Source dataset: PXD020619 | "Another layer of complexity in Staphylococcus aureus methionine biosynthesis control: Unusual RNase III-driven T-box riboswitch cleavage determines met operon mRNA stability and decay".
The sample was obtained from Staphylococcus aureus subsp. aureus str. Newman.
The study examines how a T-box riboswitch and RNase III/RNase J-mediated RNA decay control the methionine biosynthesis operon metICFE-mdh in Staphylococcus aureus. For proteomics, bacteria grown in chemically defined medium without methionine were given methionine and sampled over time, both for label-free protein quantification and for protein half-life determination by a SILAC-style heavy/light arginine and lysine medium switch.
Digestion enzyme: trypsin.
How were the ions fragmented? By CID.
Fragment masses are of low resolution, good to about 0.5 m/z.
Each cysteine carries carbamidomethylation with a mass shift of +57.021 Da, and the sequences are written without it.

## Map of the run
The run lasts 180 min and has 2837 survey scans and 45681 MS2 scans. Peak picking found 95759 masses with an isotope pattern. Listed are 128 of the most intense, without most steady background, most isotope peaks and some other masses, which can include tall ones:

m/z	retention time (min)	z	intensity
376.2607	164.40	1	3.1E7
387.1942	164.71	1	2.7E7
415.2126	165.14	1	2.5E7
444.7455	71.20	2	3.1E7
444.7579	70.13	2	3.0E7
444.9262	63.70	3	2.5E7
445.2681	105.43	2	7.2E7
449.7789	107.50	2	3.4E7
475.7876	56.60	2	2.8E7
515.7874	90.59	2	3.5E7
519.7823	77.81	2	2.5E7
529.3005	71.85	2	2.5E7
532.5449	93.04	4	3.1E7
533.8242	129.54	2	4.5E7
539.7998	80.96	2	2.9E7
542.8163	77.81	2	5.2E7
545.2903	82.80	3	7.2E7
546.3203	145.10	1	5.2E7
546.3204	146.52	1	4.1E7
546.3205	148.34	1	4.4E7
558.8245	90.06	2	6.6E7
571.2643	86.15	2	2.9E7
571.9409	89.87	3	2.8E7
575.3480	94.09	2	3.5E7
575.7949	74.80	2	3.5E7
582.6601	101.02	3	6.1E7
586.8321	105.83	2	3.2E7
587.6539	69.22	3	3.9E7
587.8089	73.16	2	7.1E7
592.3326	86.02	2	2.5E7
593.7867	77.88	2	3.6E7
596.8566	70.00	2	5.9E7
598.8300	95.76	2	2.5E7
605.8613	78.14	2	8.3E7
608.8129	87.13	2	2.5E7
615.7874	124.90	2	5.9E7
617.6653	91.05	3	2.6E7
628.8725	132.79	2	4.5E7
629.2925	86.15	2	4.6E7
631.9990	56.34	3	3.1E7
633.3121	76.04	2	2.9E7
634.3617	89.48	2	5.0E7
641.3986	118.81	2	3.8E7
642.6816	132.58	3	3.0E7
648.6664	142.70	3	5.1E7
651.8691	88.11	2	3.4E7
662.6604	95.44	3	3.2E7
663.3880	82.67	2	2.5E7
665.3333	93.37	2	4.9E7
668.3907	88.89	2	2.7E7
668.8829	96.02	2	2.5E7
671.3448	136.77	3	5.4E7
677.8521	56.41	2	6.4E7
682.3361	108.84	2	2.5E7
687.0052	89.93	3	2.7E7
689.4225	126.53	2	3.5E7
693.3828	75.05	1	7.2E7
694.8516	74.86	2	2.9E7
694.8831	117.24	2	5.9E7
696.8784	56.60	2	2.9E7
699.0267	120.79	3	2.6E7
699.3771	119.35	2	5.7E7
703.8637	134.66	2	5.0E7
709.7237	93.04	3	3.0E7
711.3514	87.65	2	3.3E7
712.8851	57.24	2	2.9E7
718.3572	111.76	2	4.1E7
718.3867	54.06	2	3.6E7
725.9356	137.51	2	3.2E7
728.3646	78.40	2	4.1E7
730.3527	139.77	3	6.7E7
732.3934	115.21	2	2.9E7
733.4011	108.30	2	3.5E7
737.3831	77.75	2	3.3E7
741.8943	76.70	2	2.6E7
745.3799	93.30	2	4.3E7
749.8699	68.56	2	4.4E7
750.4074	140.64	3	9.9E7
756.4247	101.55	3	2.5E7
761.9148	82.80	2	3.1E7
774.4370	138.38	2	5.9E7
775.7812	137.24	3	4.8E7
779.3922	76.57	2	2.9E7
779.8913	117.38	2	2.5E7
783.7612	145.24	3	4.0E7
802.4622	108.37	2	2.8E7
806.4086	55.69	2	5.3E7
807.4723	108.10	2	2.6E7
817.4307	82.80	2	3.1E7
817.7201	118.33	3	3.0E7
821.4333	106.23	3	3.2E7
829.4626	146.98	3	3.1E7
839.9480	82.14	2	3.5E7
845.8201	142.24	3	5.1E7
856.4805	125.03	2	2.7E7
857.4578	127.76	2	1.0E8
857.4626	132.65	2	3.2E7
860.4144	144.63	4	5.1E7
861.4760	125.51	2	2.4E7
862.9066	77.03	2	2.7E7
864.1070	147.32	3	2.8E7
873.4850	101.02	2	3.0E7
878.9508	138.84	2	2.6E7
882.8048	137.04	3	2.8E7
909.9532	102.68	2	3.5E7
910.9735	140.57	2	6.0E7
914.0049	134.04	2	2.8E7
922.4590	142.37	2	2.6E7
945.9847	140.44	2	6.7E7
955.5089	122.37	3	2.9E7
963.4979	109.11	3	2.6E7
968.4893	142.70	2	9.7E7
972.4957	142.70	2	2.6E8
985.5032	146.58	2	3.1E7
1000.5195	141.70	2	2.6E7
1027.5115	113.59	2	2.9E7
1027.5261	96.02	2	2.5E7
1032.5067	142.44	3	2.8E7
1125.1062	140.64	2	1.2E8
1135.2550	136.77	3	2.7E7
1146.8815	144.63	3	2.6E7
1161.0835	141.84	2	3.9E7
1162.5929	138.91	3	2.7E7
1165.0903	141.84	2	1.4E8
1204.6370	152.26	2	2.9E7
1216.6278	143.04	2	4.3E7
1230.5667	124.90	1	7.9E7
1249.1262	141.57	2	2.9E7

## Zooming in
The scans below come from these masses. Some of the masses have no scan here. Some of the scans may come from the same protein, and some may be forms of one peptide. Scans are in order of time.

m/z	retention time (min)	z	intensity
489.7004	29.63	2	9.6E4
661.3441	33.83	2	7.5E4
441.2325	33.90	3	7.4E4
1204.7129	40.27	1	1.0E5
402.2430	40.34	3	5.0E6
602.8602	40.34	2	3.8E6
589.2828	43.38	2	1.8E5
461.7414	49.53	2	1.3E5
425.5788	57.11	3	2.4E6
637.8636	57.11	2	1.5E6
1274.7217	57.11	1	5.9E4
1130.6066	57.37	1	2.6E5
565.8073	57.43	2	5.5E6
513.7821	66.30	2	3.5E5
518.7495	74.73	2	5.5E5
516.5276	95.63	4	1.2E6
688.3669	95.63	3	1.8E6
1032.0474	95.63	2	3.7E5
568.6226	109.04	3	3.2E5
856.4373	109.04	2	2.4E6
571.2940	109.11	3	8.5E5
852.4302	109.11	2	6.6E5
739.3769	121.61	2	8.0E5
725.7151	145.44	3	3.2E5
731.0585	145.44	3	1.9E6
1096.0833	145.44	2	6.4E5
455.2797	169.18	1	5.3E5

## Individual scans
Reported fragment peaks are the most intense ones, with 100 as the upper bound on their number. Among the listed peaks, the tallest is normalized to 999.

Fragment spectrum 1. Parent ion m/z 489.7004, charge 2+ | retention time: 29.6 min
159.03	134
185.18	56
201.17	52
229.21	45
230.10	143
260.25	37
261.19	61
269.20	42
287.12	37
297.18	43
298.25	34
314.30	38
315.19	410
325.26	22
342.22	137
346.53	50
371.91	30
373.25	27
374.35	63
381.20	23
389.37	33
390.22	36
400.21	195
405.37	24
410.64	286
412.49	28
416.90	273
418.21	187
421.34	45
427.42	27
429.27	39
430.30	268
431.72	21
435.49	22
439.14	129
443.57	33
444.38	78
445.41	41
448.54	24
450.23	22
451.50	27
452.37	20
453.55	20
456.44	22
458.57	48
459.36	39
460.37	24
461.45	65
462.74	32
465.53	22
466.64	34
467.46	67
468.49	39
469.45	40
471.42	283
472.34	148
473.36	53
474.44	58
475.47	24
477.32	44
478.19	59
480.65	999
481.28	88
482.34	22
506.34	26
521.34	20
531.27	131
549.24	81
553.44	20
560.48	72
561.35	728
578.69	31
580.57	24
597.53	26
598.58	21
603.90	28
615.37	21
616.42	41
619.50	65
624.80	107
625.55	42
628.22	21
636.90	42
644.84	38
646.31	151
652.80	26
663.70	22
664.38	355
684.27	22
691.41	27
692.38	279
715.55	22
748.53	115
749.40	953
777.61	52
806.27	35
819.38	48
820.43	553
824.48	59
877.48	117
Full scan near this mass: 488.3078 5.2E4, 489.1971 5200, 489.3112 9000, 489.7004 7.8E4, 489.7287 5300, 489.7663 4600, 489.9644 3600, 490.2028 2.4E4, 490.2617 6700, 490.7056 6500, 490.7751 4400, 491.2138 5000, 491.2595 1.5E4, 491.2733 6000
Fragment ions:
mz,ion
315.19,y_2 +CK[Label:13C(6)15N(2)]
430.30,y_3 +D
561.35,y_4 +M
692.38,y_5 +M
749.40,y_6 +G
820.43,y_7 +A
877.48,y_8 +G
159.03,b_2 +TG
230.10,b_3 +A
418.21,b_5 +GM
549.24,b_6 +M
664.38,b_7 +D
269.20,b_4-H2O
400.21,b_5-H2O
531.27,b_6-H2O
646.31,b_7-H2O
480.65,p-H2O++
Suggested sequence: TGAGMMDCK[Label:13C(6)15N(2)] - firm
From: Elongation factor Ts (tsf, P64054)

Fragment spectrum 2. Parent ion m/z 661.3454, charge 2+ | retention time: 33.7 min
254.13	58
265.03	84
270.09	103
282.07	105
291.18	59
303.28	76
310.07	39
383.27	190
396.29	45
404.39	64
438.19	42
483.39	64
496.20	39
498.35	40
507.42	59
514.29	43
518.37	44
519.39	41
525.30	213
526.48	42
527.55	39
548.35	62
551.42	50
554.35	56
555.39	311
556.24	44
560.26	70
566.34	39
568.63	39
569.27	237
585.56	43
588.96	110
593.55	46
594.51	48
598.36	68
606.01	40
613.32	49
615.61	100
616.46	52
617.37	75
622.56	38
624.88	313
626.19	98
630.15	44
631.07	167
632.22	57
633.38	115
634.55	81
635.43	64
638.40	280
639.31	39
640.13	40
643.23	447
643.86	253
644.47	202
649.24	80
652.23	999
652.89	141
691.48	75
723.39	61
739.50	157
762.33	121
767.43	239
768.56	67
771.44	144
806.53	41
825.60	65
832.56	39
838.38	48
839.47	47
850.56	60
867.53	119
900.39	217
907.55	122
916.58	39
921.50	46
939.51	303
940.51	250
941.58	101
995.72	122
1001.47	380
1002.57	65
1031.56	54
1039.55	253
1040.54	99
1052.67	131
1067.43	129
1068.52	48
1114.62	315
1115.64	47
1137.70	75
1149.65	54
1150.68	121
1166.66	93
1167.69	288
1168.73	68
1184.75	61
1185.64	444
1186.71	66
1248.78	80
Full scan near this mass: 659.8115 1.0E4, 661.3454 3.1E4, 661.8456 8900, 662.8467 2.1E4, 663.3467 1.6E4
Fragment ions:
mz,ion
270.09,y_2 +DK[Label:13C(6)15N(2)]
383.27,y_3 +I
498.35,y_4 +D
555.39,y_5 +G
771.44,y_7 +TD
900.39,y_8 +E
1001.47,y_9 +T
1114.62,y_10 +L
1185.64,y_11 +A
551.42,b_5
767.43,b_7 +TD
939.51,b_9 +GD
1052.67,b_10 +I
1167.69,b_11 +D
303.28,b_3-H2O
404.39,b_4-H2O
806.53,b_8-H2O
921.50,b_9-H2O
1149.65,b_11-H2O
1150.68,b_11-NH3
739.50,a_7
652.23,p-H2O++
556.24,y_5 M+1
768.56,b_7 M+1
1002.57,y_9 M+1
1115.64,y_10 M+1
1168.73,b_11 M+1
1186.71,y_11 M+1
Suggested sequence: K[Label:13C(6)15N(2)]ALTETDGDIDK[Label:13C(6)15N(2)] - firm
From: Elongation factor Ts (tsf, P64054)

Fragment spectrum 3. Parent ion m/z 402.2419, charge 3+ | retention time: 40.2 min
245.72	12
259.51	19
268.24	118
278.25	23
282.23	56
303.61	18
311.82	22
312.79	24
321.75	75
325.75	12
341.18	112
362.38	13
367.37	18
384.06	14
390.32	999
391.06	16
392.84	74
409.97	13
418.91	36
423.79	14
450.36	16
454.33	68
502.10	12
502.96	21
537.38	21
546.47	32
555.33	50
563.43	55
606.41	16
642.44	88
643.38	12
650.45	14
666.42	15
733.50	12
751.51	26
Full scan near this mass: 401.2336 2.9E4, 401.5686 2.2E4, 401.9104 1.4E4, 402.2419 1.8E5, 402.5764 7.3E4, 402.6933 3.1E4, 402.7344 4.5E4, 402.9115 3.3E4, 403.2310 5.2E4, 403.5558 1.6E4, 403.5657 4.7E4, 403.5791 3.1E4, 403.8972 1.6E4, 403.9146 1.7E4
Fragment ions:
mz,ion
341.18,y_3 +GEK[Label:13C(6)15N(2)]
454.33,y_4 +I
555.33,y_5 +T
278.25,y_5++
642.44,y_6 +S
321.75,y_6++
563.43,b_5
282.23,b_5++
650.45,b_6 +S
751.51,b_7 +T
312.79,y_6-H2O++
643.38,y_6 M+1
Suggested sequence: IK[Label:13C(6)15N(2)]EAISTIGEK[Label:13C(6)15N(2)] - firm
From: Elongation factor Ts (tsf, P64054)

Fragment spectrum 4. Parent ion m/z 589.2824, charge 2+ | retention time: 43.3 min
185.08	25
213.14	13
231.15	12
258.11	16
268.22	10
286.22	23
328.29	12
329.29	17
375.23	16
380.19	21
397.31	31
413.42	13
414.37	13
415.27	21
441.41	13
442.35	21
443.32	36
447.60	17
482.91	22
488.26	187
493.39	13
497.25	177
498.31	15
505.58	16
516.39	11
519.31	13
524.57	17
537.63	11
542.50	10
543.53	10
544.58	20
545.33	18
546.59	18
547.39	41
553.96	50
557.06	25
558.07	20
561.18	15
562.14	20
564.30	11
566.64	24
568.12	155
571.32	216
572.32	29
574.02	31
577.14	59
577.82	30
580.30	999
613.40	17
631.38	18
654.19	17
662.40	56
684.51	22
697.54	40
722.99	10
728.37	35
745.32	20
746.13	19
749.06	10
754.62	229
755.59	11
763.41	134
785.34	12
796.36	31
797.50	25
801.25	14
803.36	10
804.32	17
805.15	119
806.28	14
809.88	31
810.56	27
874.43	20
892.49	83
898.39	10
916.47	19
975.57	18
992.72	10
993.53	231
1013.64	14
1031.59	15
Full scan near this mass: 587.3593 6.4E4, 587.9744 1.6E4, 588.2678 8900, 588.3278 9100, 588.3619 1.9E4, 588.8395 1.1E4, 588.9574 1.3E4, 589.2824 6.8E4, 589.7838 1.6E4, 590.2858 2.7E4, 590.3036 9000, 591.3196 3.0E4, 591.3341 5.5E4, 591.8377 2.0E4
Fragment ions:
mz,ion
547.39,y_5
662.40,y_6 +D
763.41,y_7 +T
892.49,y_8 +E
993.53,y_9 +T
497.25,y_9++
553.96,y_10++ +L
185.08,b_2 +AL
286.22,b_3 +T
415.27,b_4 +E
397.31,b_4-H2O
488.26,y_9-H2O++ or a_5
580.30,p-H2O++
Suggested sequence: ALTETDGDIDK - firm
From: Elongation factor Ts (tsf, P64054)

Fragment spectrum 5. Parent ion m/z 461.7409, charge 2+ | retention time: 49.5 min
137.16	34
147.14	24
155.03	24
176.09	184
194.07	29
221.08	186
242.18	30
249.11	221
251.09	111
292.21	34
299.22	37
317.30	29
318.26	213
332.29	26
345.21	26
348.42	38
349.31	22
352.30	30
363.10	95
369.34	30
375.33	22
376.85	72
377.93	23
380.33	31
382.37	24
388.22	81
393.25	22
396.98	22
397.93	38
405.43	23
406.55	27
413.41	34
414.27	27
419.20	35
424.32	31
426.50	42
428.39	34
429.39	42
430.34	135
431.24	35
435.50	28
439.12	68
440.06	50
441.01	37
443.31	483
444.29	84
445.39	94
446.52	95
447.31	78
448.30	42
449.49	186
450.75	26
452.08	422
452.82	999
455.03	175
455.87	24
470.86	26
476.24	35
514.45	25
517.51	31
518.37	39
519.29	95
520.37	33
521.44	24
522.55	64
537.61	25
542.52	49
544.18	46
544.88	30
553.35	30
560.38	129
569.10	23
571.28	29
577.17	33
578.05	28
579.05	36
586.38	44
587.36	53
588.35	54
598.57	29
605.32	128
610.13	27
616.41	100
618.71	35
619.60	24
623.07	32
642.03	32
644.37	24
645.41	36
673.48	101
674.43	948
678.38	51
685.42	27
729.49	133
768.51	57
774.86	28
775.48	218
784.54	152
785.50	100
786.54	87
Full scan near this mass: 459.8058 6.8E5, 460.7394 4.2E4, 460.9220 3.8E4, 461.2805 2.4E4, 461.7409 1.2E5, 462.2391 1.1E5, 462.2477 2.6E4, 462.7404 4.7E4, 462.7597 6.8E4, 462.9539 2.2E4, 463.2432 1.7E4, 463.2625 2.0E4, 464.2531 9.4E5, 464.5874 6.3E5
Fragment ions:
mz,ion
318.26,y_2 +YK[Label:13C(6)15N(2)]
447.31,y_3 +E
560.38,y_4 +L
674.43,y_5 +N
775.48,y_6 +T
388.22,y_6++
249.11,b_2 +FT
363.10,b_3 +N
476.24,b_4 +L
605.32,b_5 +E
768.51,b_6 +Y
137.16,y_1-H2O
430.34,y_3-NH3
345.21,b_3-H2O
587.36,b_5-H2O
588.35,b_5-NH3
221.08,a_2
452.82,p-H2O++
431.24,y_3-NH3 M+1
Suggested sequence: FTNLEYK[Label:13C(6)15N(2)] - firm
From: Activator of Hsp90 ATPase homologue 1/2-like C-terminal domain-containing protein (NWMN_2226, A0A0H3KIF7)

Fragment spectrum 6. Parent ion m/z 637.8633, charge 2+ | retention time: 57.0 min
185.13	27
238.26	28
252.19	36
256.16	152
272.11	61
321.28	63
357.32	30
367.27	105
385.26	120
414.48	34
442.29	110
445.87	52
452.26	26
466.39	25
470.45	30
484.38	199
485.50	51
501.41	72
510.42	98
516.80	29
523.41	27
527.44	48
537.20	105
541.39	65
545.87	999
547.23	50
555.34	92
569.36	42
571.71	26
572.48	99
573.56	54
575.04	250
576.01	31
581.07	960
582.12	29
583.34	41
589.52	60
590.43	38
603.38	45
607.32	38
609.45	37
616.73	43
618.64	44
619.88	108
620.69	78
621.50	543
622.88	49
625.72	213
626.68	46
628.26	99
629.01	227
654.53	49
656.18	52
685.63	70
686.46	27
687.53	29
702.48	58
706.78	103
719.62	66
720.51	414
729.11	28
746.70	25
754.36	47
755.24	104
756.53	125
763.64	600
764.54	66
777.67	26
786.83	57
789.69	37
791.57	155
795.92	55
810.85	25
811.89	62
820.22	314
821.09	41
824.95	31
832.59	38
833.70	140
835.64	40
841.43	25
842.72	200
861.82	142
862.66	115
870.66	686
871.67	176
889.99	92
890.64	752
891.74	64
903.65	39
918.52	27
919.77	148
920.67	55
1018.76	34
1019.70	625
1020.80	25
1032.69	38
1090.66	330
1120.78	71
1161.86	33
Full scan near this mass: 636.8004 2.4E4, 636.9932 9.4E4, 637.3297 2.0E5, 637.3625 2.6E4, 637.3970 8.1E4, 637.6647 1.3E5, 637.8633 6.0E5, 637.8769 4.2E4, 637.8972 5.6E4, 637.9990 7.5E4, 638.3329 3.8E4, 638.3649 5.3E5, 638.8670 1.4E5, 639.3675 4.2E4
Fragment ions:
mz,ion
484.38,y_4
621.50,y_5 +H
720.51,y_6 +V
833.70,y_7 +L
890.64,y_8 +G
1019.70,y_9 +E
1090.66,y_10 +A
545.87,y_10++
185.13,b_2 +IA
442.29,b_5 +AEG
555.34,b_6 +L
654.53,b_7 +V
791.57,b_8 +H
1120.78,b_11 +VET
466.39,y_4-H2O
603.38,y_5-H2O
702.48,y_6-H2O
572.48,y_11-H2O++
357.32,a_4
527.44,a_6
256.16,b_3 or y_2
367.27,b_4-H2O or y_3-H2O
385.26,y_3 or b_4
510.42,y_9++ or b_10++
629.01,p-H2O++
485.50,y_4 M+1
891.74,y_8 M+1
1020.80,y_9 M+1
Suggested sequence: IAAEGLVHVETK[Label:13C(6)15N(2)] - firm
From: Elongation factor Ts (tsf, P64054)

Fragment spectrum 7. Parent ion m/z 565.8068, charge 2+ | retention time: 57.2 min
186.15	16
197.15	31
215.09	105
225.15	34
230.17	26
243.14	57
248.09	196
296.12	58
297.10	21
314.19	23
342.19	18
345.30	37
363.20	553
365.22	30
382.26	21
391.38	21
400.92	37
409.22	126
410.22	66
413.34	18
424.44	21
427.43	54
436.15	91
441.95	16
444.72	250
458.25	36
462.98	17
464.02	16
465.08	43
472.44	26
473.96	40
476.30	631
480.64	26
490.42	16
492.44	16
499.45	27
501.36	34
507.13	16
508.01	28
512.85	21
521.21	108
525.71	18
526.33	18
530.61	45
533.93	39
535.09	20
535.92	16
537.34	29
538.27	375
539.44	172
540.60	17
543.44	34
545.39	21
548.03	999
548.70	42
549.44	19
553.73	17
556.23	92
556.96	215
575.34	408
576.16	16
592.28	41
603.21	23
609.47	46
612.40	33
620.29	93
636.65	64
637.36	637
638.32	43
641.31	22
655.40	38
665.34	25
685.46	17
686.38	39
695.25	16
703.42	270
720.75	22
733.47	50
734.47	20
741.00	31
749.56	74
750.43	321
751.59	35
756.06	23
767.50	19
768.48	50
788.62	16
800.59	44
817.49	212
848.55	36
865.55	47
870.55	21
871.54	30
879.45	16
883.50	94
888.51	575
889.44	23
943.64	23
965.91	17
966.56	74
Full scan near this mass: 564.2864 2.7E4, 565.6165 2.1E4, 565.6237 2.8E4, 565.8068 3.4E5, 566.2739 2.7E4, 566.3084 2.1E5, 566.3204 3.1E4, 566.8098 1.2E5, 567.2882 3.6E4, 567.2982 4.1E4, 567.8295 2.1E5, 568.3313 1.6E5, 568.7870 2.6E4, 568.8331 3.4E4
Fragment ions:
mz,ion
248.09,y_2 +TK
363.20,y_3 +D
476.30,y_4 +L
575.34,y_5 +V
703.42,y_6 +Q
817.49,y_7 +N
409.22,y_7++
888.51,y_8 +A
444.72,y_8++
243.14,b_2 +EI
314.19,b_3 +A
556.23,b_5 +NQ
655.40,b_6 +V
768.48,b_7 +L
883.50,b_8 +D
230.17,y_2-H2O
458.25,y_4-H2O
686.38,y_6-NH3
870.55,y_8-H2O
225.15,b_2-H2O
296.12,b_3-H2O
538.27,b_5-H2O
637.36,b_6-H2O
750.43,b_7-H2O
865.55,b_8-H2O
966.56,b_9-H2O
215.09,a_2
556.96,p-H2O++
539.44,b_5-H2O M+1
576.16,y_5 M+1
751.59,b_7-H2O M+1
889.44,y_8 M+1
Suggested sequence: EIANQVLDTK - firm
From: Elongation factor Ts (tsf, P64054)

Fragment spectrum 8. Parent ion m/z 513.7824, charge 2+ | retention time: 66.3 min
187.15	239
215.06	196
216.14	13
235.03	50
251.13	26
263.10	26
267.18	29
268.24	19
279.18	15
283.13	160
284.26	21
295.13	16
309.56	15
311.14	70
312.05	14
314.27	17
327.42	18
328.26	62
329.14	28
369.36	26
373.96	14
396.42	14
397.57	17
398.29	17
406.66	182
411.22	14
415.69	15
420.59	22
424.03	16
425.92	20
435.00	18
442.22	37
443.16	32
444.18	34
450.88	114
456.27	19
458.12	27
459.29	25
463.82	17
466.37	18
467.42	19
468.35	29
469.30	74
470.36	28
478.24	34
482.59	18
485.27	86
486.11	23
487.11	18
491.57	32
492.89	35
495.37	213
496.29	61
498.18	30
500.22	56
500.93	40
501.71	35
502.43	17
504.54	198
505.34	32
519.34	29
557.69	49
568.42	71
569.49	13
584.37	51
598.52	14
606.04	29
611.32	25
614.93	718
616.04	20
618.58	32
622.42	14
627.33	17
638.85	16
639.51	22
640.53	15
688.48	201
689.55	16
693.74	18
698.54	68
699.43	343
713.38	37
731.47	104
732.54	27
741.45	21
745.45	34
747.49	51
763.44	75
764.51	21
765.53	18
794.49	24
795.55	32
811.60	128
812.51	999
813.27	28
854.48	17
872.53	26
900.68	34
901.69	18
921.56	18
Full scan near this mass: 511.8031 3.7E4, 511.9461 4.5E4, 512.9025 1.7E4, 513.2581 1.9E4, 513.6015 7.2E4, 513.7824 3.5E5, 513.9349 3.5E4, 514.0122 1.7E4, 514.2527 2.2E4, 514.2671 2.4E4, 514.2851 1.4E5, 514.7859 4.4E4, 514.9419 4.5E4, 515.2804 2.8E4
Fragment ions:
mz,ion
369.36,y_3 +TLK[Label:13C(6)15N(2)]
584.37,y_5 +NT
699.43,y_6 +D
812.51,y_7 +L
406.66,y_7++
215.06,b_2 +DV
328.26,b_3 +L
872.53,b_8
794.49,y_7-H2O
795.55,y_7-NH3
741.45,b_7-H2O
187.15,a_2
731.47,a_7
504.54,p-H2O++
Suggested sequence: DVLDNTTLK[Label:13C(6)15N(2)] - firm
From: Uncharacterized protein (NWMN_1528, A0A0H3K8V5)

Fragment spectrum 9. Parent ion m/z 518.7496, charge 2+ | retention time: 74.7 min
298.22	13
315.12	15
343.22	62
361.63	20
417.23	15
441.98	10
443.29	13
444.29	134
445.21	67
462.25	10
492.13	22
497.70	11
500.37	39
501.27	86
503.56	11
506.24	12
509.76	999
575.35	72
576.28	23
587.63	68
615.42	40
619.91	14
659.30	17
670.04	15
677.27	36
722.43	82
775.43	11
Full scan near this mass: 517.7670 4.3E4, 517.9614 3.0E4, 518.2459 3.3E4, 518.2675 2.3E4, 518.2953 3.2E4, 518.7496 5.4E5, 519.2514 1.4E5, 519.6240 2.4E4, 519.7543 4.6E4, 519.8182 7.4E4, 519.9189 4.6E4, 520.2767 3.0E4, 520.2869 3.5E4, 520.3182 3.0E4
Fragment ions:
mz,ion
343.22,y_3 +SAR[Label:13C(6)15N(4)]
722.43,y_6 +FMT
677.27,b_5-NH3
444.29,y_4 or b_3-H2O
509.76,p-H2O++
Suggested sequence: QWFMTSAR[Label:13C(6)15N(4)] - firm
From: Activator of Hsp90 ATPase homologue 1/2-like C-terminal domain-containing protein (NWMN_2226, A0A0H3KIF7)

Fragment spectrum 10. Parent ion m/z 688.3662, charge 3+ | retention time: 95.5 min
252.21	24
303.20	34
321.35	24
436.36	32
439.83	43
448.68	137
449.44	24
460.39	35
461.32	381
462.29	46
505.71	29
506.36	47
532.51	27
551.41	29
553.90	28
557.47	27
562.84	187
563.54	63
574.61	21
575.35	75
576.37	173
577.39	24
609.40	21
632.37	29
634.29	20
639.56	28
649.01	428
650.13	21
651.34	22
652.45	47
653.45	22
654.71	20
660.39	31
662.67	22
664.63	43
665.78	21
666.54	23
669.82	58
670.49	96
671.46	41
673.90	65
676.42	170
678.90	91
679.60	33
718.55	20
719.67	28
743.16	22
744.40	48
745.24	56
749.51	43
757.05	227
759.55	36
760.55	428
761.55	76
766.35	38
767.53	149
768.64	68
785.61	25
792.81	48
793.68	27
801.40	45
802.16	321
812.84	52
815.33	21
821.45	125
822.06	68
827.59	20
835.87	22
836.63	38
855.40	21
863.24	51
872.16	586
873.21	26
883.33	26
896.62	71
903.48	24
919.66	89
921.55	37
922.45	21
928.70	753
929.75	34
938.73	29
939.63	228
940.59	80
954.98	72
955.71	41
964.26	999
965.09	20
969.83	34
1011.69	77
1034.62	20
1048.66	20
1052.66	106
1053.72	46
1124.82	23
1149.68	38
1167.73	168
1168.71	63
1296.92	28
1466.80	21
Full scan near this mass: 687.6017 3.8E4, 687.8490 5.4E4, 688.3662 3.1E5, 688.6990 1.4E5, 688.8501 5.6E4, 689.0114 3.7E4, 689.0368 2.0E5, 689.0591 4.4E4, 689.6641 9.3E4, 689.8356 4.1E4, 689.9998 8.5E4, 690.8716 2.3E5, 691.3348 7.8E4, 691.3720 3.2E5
Relative to scan 2, this peptide measures about 741.40 Da heavier. The peaks in common include scan 2's b_5, b_7, b_9, b_10 and b_11. Moved by the same mass: that scan's y_2 to 1011.69 (y_8 here), y_3 to 1124.82 (y_9 here), y_5 to 1296.92 (y_11 here).
Fragment ions:
mz,ion
461.32,y_3 +YLR[Label:13C(6)15N(4)]
576.37,y_4 +D
760.55,y_6 +AI
896.62,y_7 +K[Label:13C(6)15N(2)]
1011.69,y_8 +D
1124.82,y_9 +I
562.84,y_9++
1296.92,y_11 +GD
649.01,y_11++
757.05,y_13++ +TD
821.45,y_14++ +E
872.16,y_15++ +T
928.70,y_16++ +L
964.26,y_17++ +A
321.35,b_3 +K[Label:13C(6)15N(2)]AL
551.41,b_5 +TE
767.53,b_7 +TD
939.63,b_9 +GD
1052.66,b_10 +I
1167.73,b_11 +D
802.16,b_15++
919.66,y_16-H2O++
749.51,b_7-H2O
921.55,b_9-H2O
1034.62,b_10-H2O
1149.68,b_11-H2O
678.90,b_13-H2O++
462.29,y_3 M+1
577.39,y_4 M+1
761.55,y_6 M+1
768.64,b_7 M+1
922.45,b_9-H2O M+1
940.59,b_9 M+1
1053.72,b_10 M+1
1168.71,b_11 M+1
Suggested sequence: K[Label:13C(6)15N(2)]ALTETDGDIDK[Label:13C(6)15N(2)]AIDYLR[Label:13C(6)15N(4)] - firm
From: Elongation factor Ts (tsf, P64054)

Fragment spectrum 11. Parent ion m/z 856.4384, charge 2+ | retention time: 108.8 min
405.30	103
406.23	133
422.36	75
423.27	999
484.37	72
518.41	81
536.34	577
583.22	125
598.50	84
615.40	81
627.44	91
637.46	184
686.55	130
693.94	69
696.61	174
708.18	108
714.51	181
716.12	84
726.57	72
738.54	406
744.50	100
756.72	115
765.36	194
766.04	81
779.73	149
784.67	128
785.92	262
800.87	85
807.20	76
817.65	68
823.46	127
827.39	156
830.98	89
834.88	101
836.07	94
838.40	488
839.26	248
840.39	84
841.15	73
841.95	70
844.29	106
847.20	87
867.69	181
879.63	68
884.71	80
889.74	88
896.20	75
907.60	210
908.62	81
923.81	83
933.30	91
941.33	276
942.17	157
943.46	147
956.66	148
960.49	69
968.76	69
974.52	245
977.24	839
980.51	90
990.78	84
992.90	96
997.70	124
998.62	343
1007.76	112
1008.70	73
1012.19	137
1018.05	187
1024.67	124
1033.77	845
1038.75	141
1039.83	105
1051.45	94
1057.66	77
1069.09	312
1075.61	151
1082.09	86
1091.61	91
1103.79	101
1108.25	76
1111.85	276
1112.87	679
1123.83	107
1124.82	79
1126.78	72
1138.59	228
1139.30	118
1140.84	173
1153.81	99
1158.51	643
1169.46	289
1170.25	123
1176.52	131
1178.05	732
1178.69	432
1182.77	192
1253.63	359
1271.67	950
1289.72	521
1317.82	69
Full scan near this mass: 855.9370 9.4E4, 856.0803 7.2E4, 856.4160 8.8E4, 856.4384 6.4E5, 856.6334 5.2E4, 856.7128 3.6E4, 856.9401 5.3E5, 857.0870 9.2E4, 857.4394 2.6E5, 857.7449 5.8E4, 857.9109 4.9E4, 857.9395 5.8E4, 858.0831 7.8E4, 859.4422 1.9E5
Fragment ions:
mz,ion
423.27,y_4
536.34,y_5 +L
637.46,y_6 +T
738.54,y_7 +T
867.69,y_8 +E
998.62,y_9 +M
1182.77,y_11 +AL
756.72,y_14++ +TVE
714.51,b_7
974.52,b_9 +ME
1075.61,b_10 +T
1289.72,b_12 +TL
405.30,y_4-H2O
518.41,y_5-H2O
1057.66,b_10-H2O
1271.67,b_12-H2O
686.55,a_7
Suggested sequence: AETVEALMETTLPNGK[Label:13C(6)15N(2)] - firm
From: Elongation factor Ts (tsf, P64054)

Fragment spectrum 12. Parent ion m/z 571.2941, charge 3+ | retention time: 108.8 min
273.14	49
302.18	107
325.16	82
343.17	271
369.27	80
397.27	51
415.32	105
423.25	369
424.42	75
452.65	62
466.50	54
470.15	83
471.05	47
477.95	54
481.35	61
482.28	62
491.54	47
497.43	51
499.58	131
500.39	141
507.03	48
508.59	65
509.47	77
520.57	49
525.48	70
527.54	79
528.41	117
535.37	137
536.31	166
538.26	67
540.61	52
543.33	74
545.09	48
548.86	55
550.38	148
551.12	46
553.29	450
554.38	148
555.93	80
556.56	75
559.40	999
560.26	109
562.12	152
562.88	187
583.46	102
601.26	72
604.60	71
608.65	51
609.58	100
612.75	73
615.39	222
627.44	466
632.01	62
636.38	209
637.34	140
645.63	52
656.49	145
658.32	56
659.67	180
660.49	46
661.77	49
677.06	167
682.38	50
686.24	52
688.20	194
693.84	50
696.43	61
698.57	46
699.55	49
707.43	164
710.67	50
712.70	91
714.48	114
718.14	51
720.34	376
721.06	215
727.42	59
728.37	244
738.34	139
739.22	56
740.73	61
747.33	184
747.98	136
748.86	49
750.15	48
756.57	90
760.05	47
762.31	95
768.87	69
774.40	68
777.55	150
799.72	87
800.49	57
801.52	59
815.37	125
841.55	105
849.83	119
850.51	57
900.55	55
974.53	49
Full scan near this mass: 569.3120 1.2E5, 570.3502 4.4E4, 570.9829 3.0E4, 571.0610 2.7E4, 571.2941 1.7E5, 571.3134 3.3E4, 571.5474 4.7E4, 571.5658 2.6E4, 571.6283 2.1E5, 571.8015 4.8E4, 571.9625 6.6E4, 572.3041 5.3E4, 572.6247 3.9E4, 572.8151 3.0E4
Same neutral mass as scan 11, at another charge and at about the same time. The peaks in common include scan 11's b_7, b_9, y_4, y_5, y_7 and y_14++.
Fragment ions:
mz,ion
423.25,y_4
536.31,y_5 +L
738.34,y_7 +TT
656.49,y_12++
756.57,y_14++ +TV
302.18,b_3 +AET
601.26,b_6 +VEA
714.48,b_7 +L
974.53,b_9 +ME
720.34,y_7-H2O
424.42,y_4 M+1
739.22,y_7 M+1
Suggested sequence: AETVEALMETTLPNGK[Label:13C(6)15N(2)] - firm
From: Elongation factor Ts (tsf, P64054)

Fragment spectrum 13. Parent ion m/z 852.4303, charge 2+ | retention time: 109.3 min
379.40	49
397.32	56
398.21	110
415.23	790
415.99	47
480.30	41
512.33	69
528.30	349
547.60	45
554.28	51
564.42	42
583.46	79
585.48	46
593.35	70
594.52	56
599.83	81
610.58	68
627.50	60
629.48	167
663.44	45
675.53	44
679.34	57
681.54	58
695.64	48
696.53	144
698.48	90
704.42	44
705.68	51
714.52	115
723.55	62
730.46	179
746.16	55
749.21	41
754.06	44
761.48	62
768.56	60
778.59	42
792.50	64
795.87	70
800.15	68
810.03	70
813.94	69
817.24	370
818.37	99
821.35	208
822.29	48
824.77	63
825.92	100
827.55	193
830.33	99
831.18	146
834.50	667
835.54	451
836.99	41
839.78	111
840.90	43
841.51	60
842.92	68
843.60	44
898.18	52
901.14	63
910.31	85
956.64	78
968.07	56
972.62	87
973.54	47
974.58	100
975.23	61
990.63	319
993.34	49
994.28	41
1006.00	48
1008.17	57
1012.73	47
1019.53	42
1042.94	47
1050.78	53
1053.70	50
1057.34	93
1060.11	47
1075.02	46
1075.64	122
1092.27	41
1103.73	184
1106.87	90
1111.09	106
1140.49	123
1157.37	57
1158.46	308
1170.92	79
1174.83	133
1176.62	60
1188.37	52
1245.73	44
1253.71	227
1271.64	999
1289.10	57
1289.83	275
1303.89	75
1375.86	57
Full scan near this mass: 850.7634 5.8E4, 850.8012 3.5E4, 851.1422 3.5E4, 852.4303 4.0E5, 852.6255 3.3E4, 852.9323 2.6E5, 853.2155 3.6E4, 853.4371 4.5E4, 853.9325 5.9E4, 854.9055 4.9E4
Relative to scan 12, the neutral mass is about 8.01 Da lighter. Shared peaks include scan 12's b_7 and b_9. Shifted by that mass: scan 12's y_4 to 415.23, y_5 to 528.30, y_7 to 730.46.
Fragment ions:
mz,ion
415.23,y_4
528.30,y_5 +L
629.48,y_6 +T
730.46,y_7 +T
990.63,y_9 +ME
1103.73,y_10 +L
1174.83,y_11 +A
1303.89,y_12 +E
817.24,y_15++ +ETV
714.52,b_7
974.58,b_9 +ME
1075.64,b_10 +T
1176.62,b_11 +T
1289.83,b_12 +L
397.32,y_4-H2O
398.21,y_4-NH3
841.51,y_8-H2O
972.62,y_9-H2O
512.33,b_5-H2O
583.46,b_6-H2O
696.53,b_7-H2O
827.55,b_8-H2O
956.64,b_9-H2O
1271.64,b_12-H2O
Suggested sequence: AETVEALMETTLPNGK - firm
From: Elongation factor Ts (tsf, P64054)

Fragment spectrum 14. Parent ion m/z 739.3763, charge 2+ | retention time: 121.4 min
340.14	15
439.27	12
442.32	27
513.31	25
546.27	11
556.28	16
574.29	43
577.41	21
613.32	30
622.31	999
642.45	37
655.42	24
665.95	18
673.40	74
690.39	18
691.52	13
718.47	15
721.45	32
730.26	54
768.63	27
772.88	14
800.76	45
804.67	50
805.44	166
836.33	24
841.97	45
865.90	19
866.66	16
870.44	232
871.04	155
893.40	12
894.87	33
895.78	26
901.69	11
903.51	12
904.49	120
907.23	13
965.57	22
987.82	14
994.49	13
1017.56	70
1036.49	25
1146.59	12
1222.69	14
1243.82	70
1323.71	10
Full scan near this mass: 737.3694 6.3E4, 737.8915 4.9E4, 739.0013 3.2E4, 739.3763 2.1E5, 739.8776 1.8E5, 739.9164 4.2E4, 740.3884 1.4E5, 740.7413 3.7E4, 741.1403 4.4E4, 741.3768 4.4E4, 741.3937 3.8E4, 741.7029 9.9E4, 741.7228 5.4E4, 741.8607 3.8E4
Fragment ions:
mz,ion
442.32,y_3 +WTK[Label:13C(6)15N(2)]
513.31,y_4 +A
642.45,y_5 +E
805.44,y_6 +Y
904.49,y_7 +V
1017.56,y_8 +L
1243.82,y_10 +PE
622.31,y_10++
574.29,b_5
673.40,b_6 +V
836.33,b_7 +Y
965.57,b_8 +E
1036.49,b_9 +A
613.32,y_10-H2O++
556.28,b_5-H2O
655.42,b_6-H2O
Suggested sequence: FSPELVYEAWTK[Label:13C(6)15N(2)] - firm
From: Activator of Hsp90 ATPase homologue 1/2-like C-terminal domain-containing protein (NWMN_2226, A0A0H3KIF7)

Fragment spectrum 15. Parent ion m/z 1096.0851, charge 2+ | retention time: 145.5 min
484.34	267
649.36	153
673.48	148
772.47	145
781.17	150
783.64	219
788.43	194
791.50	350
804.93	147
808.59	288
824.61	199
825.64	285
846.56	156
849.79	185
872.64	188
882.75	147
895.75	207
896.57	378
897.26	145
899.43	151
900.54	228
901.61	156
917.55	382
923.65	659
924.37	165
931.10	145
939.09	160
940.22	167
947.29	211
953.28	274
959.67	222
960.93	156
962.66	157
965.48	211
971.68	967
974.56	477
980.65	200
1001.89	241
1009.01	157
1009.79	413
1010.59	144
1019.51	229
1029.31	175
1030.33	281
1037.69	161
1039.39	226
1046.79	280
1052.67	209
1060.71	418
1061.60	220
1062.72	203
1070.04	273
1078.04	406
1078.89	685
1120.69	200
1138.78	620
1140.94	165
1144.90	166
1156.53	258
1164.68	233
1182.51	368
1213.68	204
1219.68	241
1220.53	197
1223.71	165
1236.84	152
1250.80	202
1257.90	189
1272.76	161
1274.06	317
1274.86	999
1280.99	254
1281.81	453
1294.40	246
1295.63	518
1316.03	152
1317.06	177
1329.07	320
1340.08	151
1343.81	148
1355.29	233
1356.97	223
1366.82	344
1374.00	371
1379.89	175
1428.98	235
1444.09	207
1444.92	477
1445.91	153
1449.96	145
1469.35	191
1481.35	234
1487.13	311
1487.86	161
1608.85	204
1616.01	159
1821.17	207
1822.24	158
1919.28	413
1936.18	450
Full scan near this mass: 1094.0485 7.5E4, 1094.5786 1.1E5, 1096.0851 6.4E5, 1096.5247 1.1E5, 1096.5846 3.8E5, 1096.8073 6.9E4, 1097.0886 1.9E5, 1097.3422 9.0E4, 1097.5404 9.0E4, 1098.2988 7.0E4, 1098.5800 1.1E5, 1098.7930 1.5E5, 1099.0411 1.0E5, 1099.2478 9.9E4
Fragment ions:
mz,ion
484.34,y_4
825.64,y_7 +NQV
896.57,y_8 +A
1009.79,y_9 +I
1138.78,y_10 +E
1274.86,y_11 +K[Label:13C(6)15N(2)]
1374.00,y_12 +V
1487.13,y_13 +L
1616.01,y_14 +E
872.64,y_15++ +Q
974.56,y_17++ +GF
1039.39,y_18++ +E
917.55,b_8
1182.51,b_10 +K[Label:13C(6)15N(2)]E
1295.63,b_11 +I
1366.82,b_12 +A
1608.85,b_14 +NQ
1821.17,b_16 +VL
1936.18,b_17 +D
899.43,b_8-H2O
900.54,b_8-NH3
1164.68,b_10-H2O
808.59,y_7-NH3 or y_14++
901.61,b_8-NH3 M+1
1010.59,y_9 M+1
1822.24,b_16 M+1
Suggested sequence: NEGFQELVK[Label:13C(6)15N(2)]EIANQVLDTK[Label:13C(6)15N(2)] - firm
From: Elongation factor Ts (tsf, P64054)

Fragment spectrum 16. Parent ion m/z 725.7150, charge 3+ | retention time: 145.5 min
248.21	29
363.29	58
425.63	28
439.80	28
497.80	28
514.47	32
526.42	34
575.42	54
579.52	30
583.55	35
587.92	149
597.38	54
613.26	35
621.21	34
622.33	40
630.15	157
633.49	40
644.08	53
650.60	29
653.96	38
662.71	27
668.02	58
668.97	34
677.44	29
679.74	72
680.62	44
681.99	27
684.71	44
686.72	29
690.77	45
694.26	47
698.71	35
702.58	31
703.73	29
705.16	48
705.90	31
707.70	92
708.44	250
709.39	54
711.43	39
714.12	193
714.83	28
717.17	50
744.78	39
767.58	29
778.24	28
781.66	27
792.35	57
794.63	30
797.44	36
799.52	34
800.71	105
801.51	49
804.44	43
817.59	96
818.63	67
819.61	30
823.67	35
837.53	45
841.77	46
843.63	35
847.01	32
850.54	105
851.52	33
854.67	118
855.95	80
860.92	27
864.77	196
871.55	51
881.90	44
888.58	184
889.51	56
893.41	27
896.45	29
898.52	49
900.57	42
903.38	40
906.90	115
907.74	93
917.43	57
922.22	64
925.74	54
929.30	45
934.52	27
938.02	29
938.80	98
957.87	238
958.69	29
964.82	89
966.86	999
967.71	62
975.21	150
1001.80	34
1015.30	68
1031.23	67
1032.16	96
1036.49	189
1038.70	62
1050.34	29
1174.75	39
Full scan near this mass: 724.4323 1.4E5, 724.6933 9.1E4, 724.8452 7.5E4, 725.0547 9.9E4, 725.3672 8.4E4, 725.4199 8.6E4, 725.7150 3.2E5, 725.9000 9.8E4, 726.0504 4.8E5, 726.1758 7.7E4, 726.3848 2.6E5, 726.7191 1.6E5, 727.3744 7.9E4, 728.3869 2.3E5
Against scan 7, the neutral mass is about 1044.52 Da heavier. The peaks in common include scan 7's y_2, y_3, y_5, y_7 and y_8. Moved by the same mass, divided by the ion's charge: scan 7's y_8++ to 966.86 (y_17++ here).
Fragment ions:
mz,ion
248.21,y_2 +TK
363.29,y_3 +D
575.42,y_5 +VL
817.59,y_7 +NQ
888.58,y_8 +A
1001.80,y_9 +I
630.15,y_11++ +KE
800.71,y_14++ +ELV
864.77,y_15++ +Q
966.86,y_17++ +GF
1174.75,b_10
587.92,b_10++
850.54,b_15++
906.90,b_16++ +L
964.82,b_17++ +D
957.87,y_17-H2O++
889.51,y_8 M+1
Suggested sequence: NEGFQELVKEIANQVLDTK - firm
From: Elongation factor Ts (tsf, P64054)

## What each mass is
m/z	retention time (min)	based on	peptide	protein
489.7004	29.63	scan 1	TGAGMMDCK[Label:13C(6)15N(2)]	tsf
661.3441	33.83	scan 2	K[Label:13C(6)15N(2)]ALTETDGDIDK[Label:13C(6)15N(2)]	tsf
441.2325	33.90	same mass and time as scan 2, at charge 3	K[Label:13C(6)15N(2)]ALTETDGDIDK[Label:13C(6)15N(2)]	tsf
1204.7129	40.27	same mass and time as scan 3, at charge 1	IK[Label:13C(6)15N(2)]EAISTIGEK[Label:13C(6)15N(2)]	tsf
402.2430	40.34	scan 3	IK[Label:13C(6)15N(2)]EAISTIGEK[Label:13C(6)15N(2)]	tsf
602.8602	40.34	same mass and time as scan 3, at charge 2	IK[Label:13C(6)15N(2)]EAISTIGEK[Label:13C(6)15N(2)]	tsf
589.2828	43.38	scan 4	ALTETDGDIDK	tsf
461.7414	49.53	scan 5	FTNLEYK[Label:13C(6)15N(2)]	Activator of Hsp90 ATPase homologue 1/2-like C-terminal domain-containing protein (A0A0H3KIF7)
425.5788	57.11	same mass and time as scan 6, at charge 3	IAAEGLVHVETK[Label:13C(6)15N(2)]	tsf
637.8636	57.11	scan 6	IAAEGLVHVETK[Label:13C(6)15N(2)]	tsf
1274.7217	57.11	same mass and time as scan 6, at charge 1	IAAEGLVHVETK[Label:13C(6)15N(2)]	tsf
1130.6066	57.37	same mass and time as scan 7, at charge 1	EIANQVLDTK	tsf
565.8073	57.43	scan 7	EIANQVLDTK	tsf
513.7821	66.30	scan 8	DVLDNTTLK[Label:13C(6)15N(2)]	Uncharacterized protein (A0A0H3K8V5)
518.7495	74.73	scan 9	QWFMTSAR[Label:13C(6)15N(4)]	Activator of Hsp90 ATPase homologue 1/2-like C-terminal domain-containing protein (A0A0H3KIF7)
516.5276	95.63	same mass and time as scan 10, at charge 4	K[Label:13C(6)15N(2)]ALTETDGDIDK[Label:13C(6)15N(2)]AIDYLR[Label:13C(6)15N(4)]	tsf
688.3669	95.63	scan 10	K[Label:13C(6)15N(2)]ALTETDGDIDK[Label:13C(6)15N(2)]AIDYLR[Label:13C(6)15N(4)]	tsf
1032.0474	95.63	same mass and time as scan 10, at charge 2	K[Label:13C(6)15N(2)]ALTETDGDIDK[Label:13C(6)15N(2)]AIDYLR[Label:13C(6)15N(4)]	tsf
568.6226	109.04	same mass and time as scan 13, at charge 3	AETVEALMETTLPNGK	tsf
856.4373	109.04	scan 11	AETVEALMETTLPNGK[Label:13C(6)15N(2)]	tsf
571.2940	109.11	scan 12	AETVEALMETTLPNGK[Label:13C(6)15N(2)]	tsf
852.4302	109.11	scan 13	AETVEALMETTLPNGK	tsf
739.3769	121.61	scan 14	FSPELVYEAWTK[Label:13C(6)15N(2)]	Activator of Hsp90 ATPase homologue 1/2-like C-terminal domain-containing protein (A0A0H3KIF7)
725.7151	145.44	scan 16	NEGFQELVKEIANQVLDTK	tsf
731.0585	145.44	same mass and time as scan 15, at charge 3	NEGFQELVK[Label:13C(6)15N(2)]EIANQVLDTK[Label:13C(6)15N(2)]	tsf
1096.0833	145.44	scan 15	NEGFQELVK[Label:13C(6)15N(2)]EIANQVLDTK[Label:13C(6)15N(2)]	tsf
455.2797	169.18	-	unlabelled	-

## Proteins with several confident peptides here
- Scans 1, 2, 3, 4, 6, 7, 10, 11, 12, 13, 15 and 16: 9 peptides of Elongation factor Ts (tsf, P64054). These scans cover residues 16-42, 56-67, 86-120 and 126-136 of its 293 residues.
- Scans 5, 9 and 14: 3 peptides of Activator of Hsp90 ATPase homologue 1/2-like C-terminal domain-containing protein (NWMN_2226, A0A0H3KIF7). These scans cover residues 21-32, 38-45 and 131-137 of its 168 residues.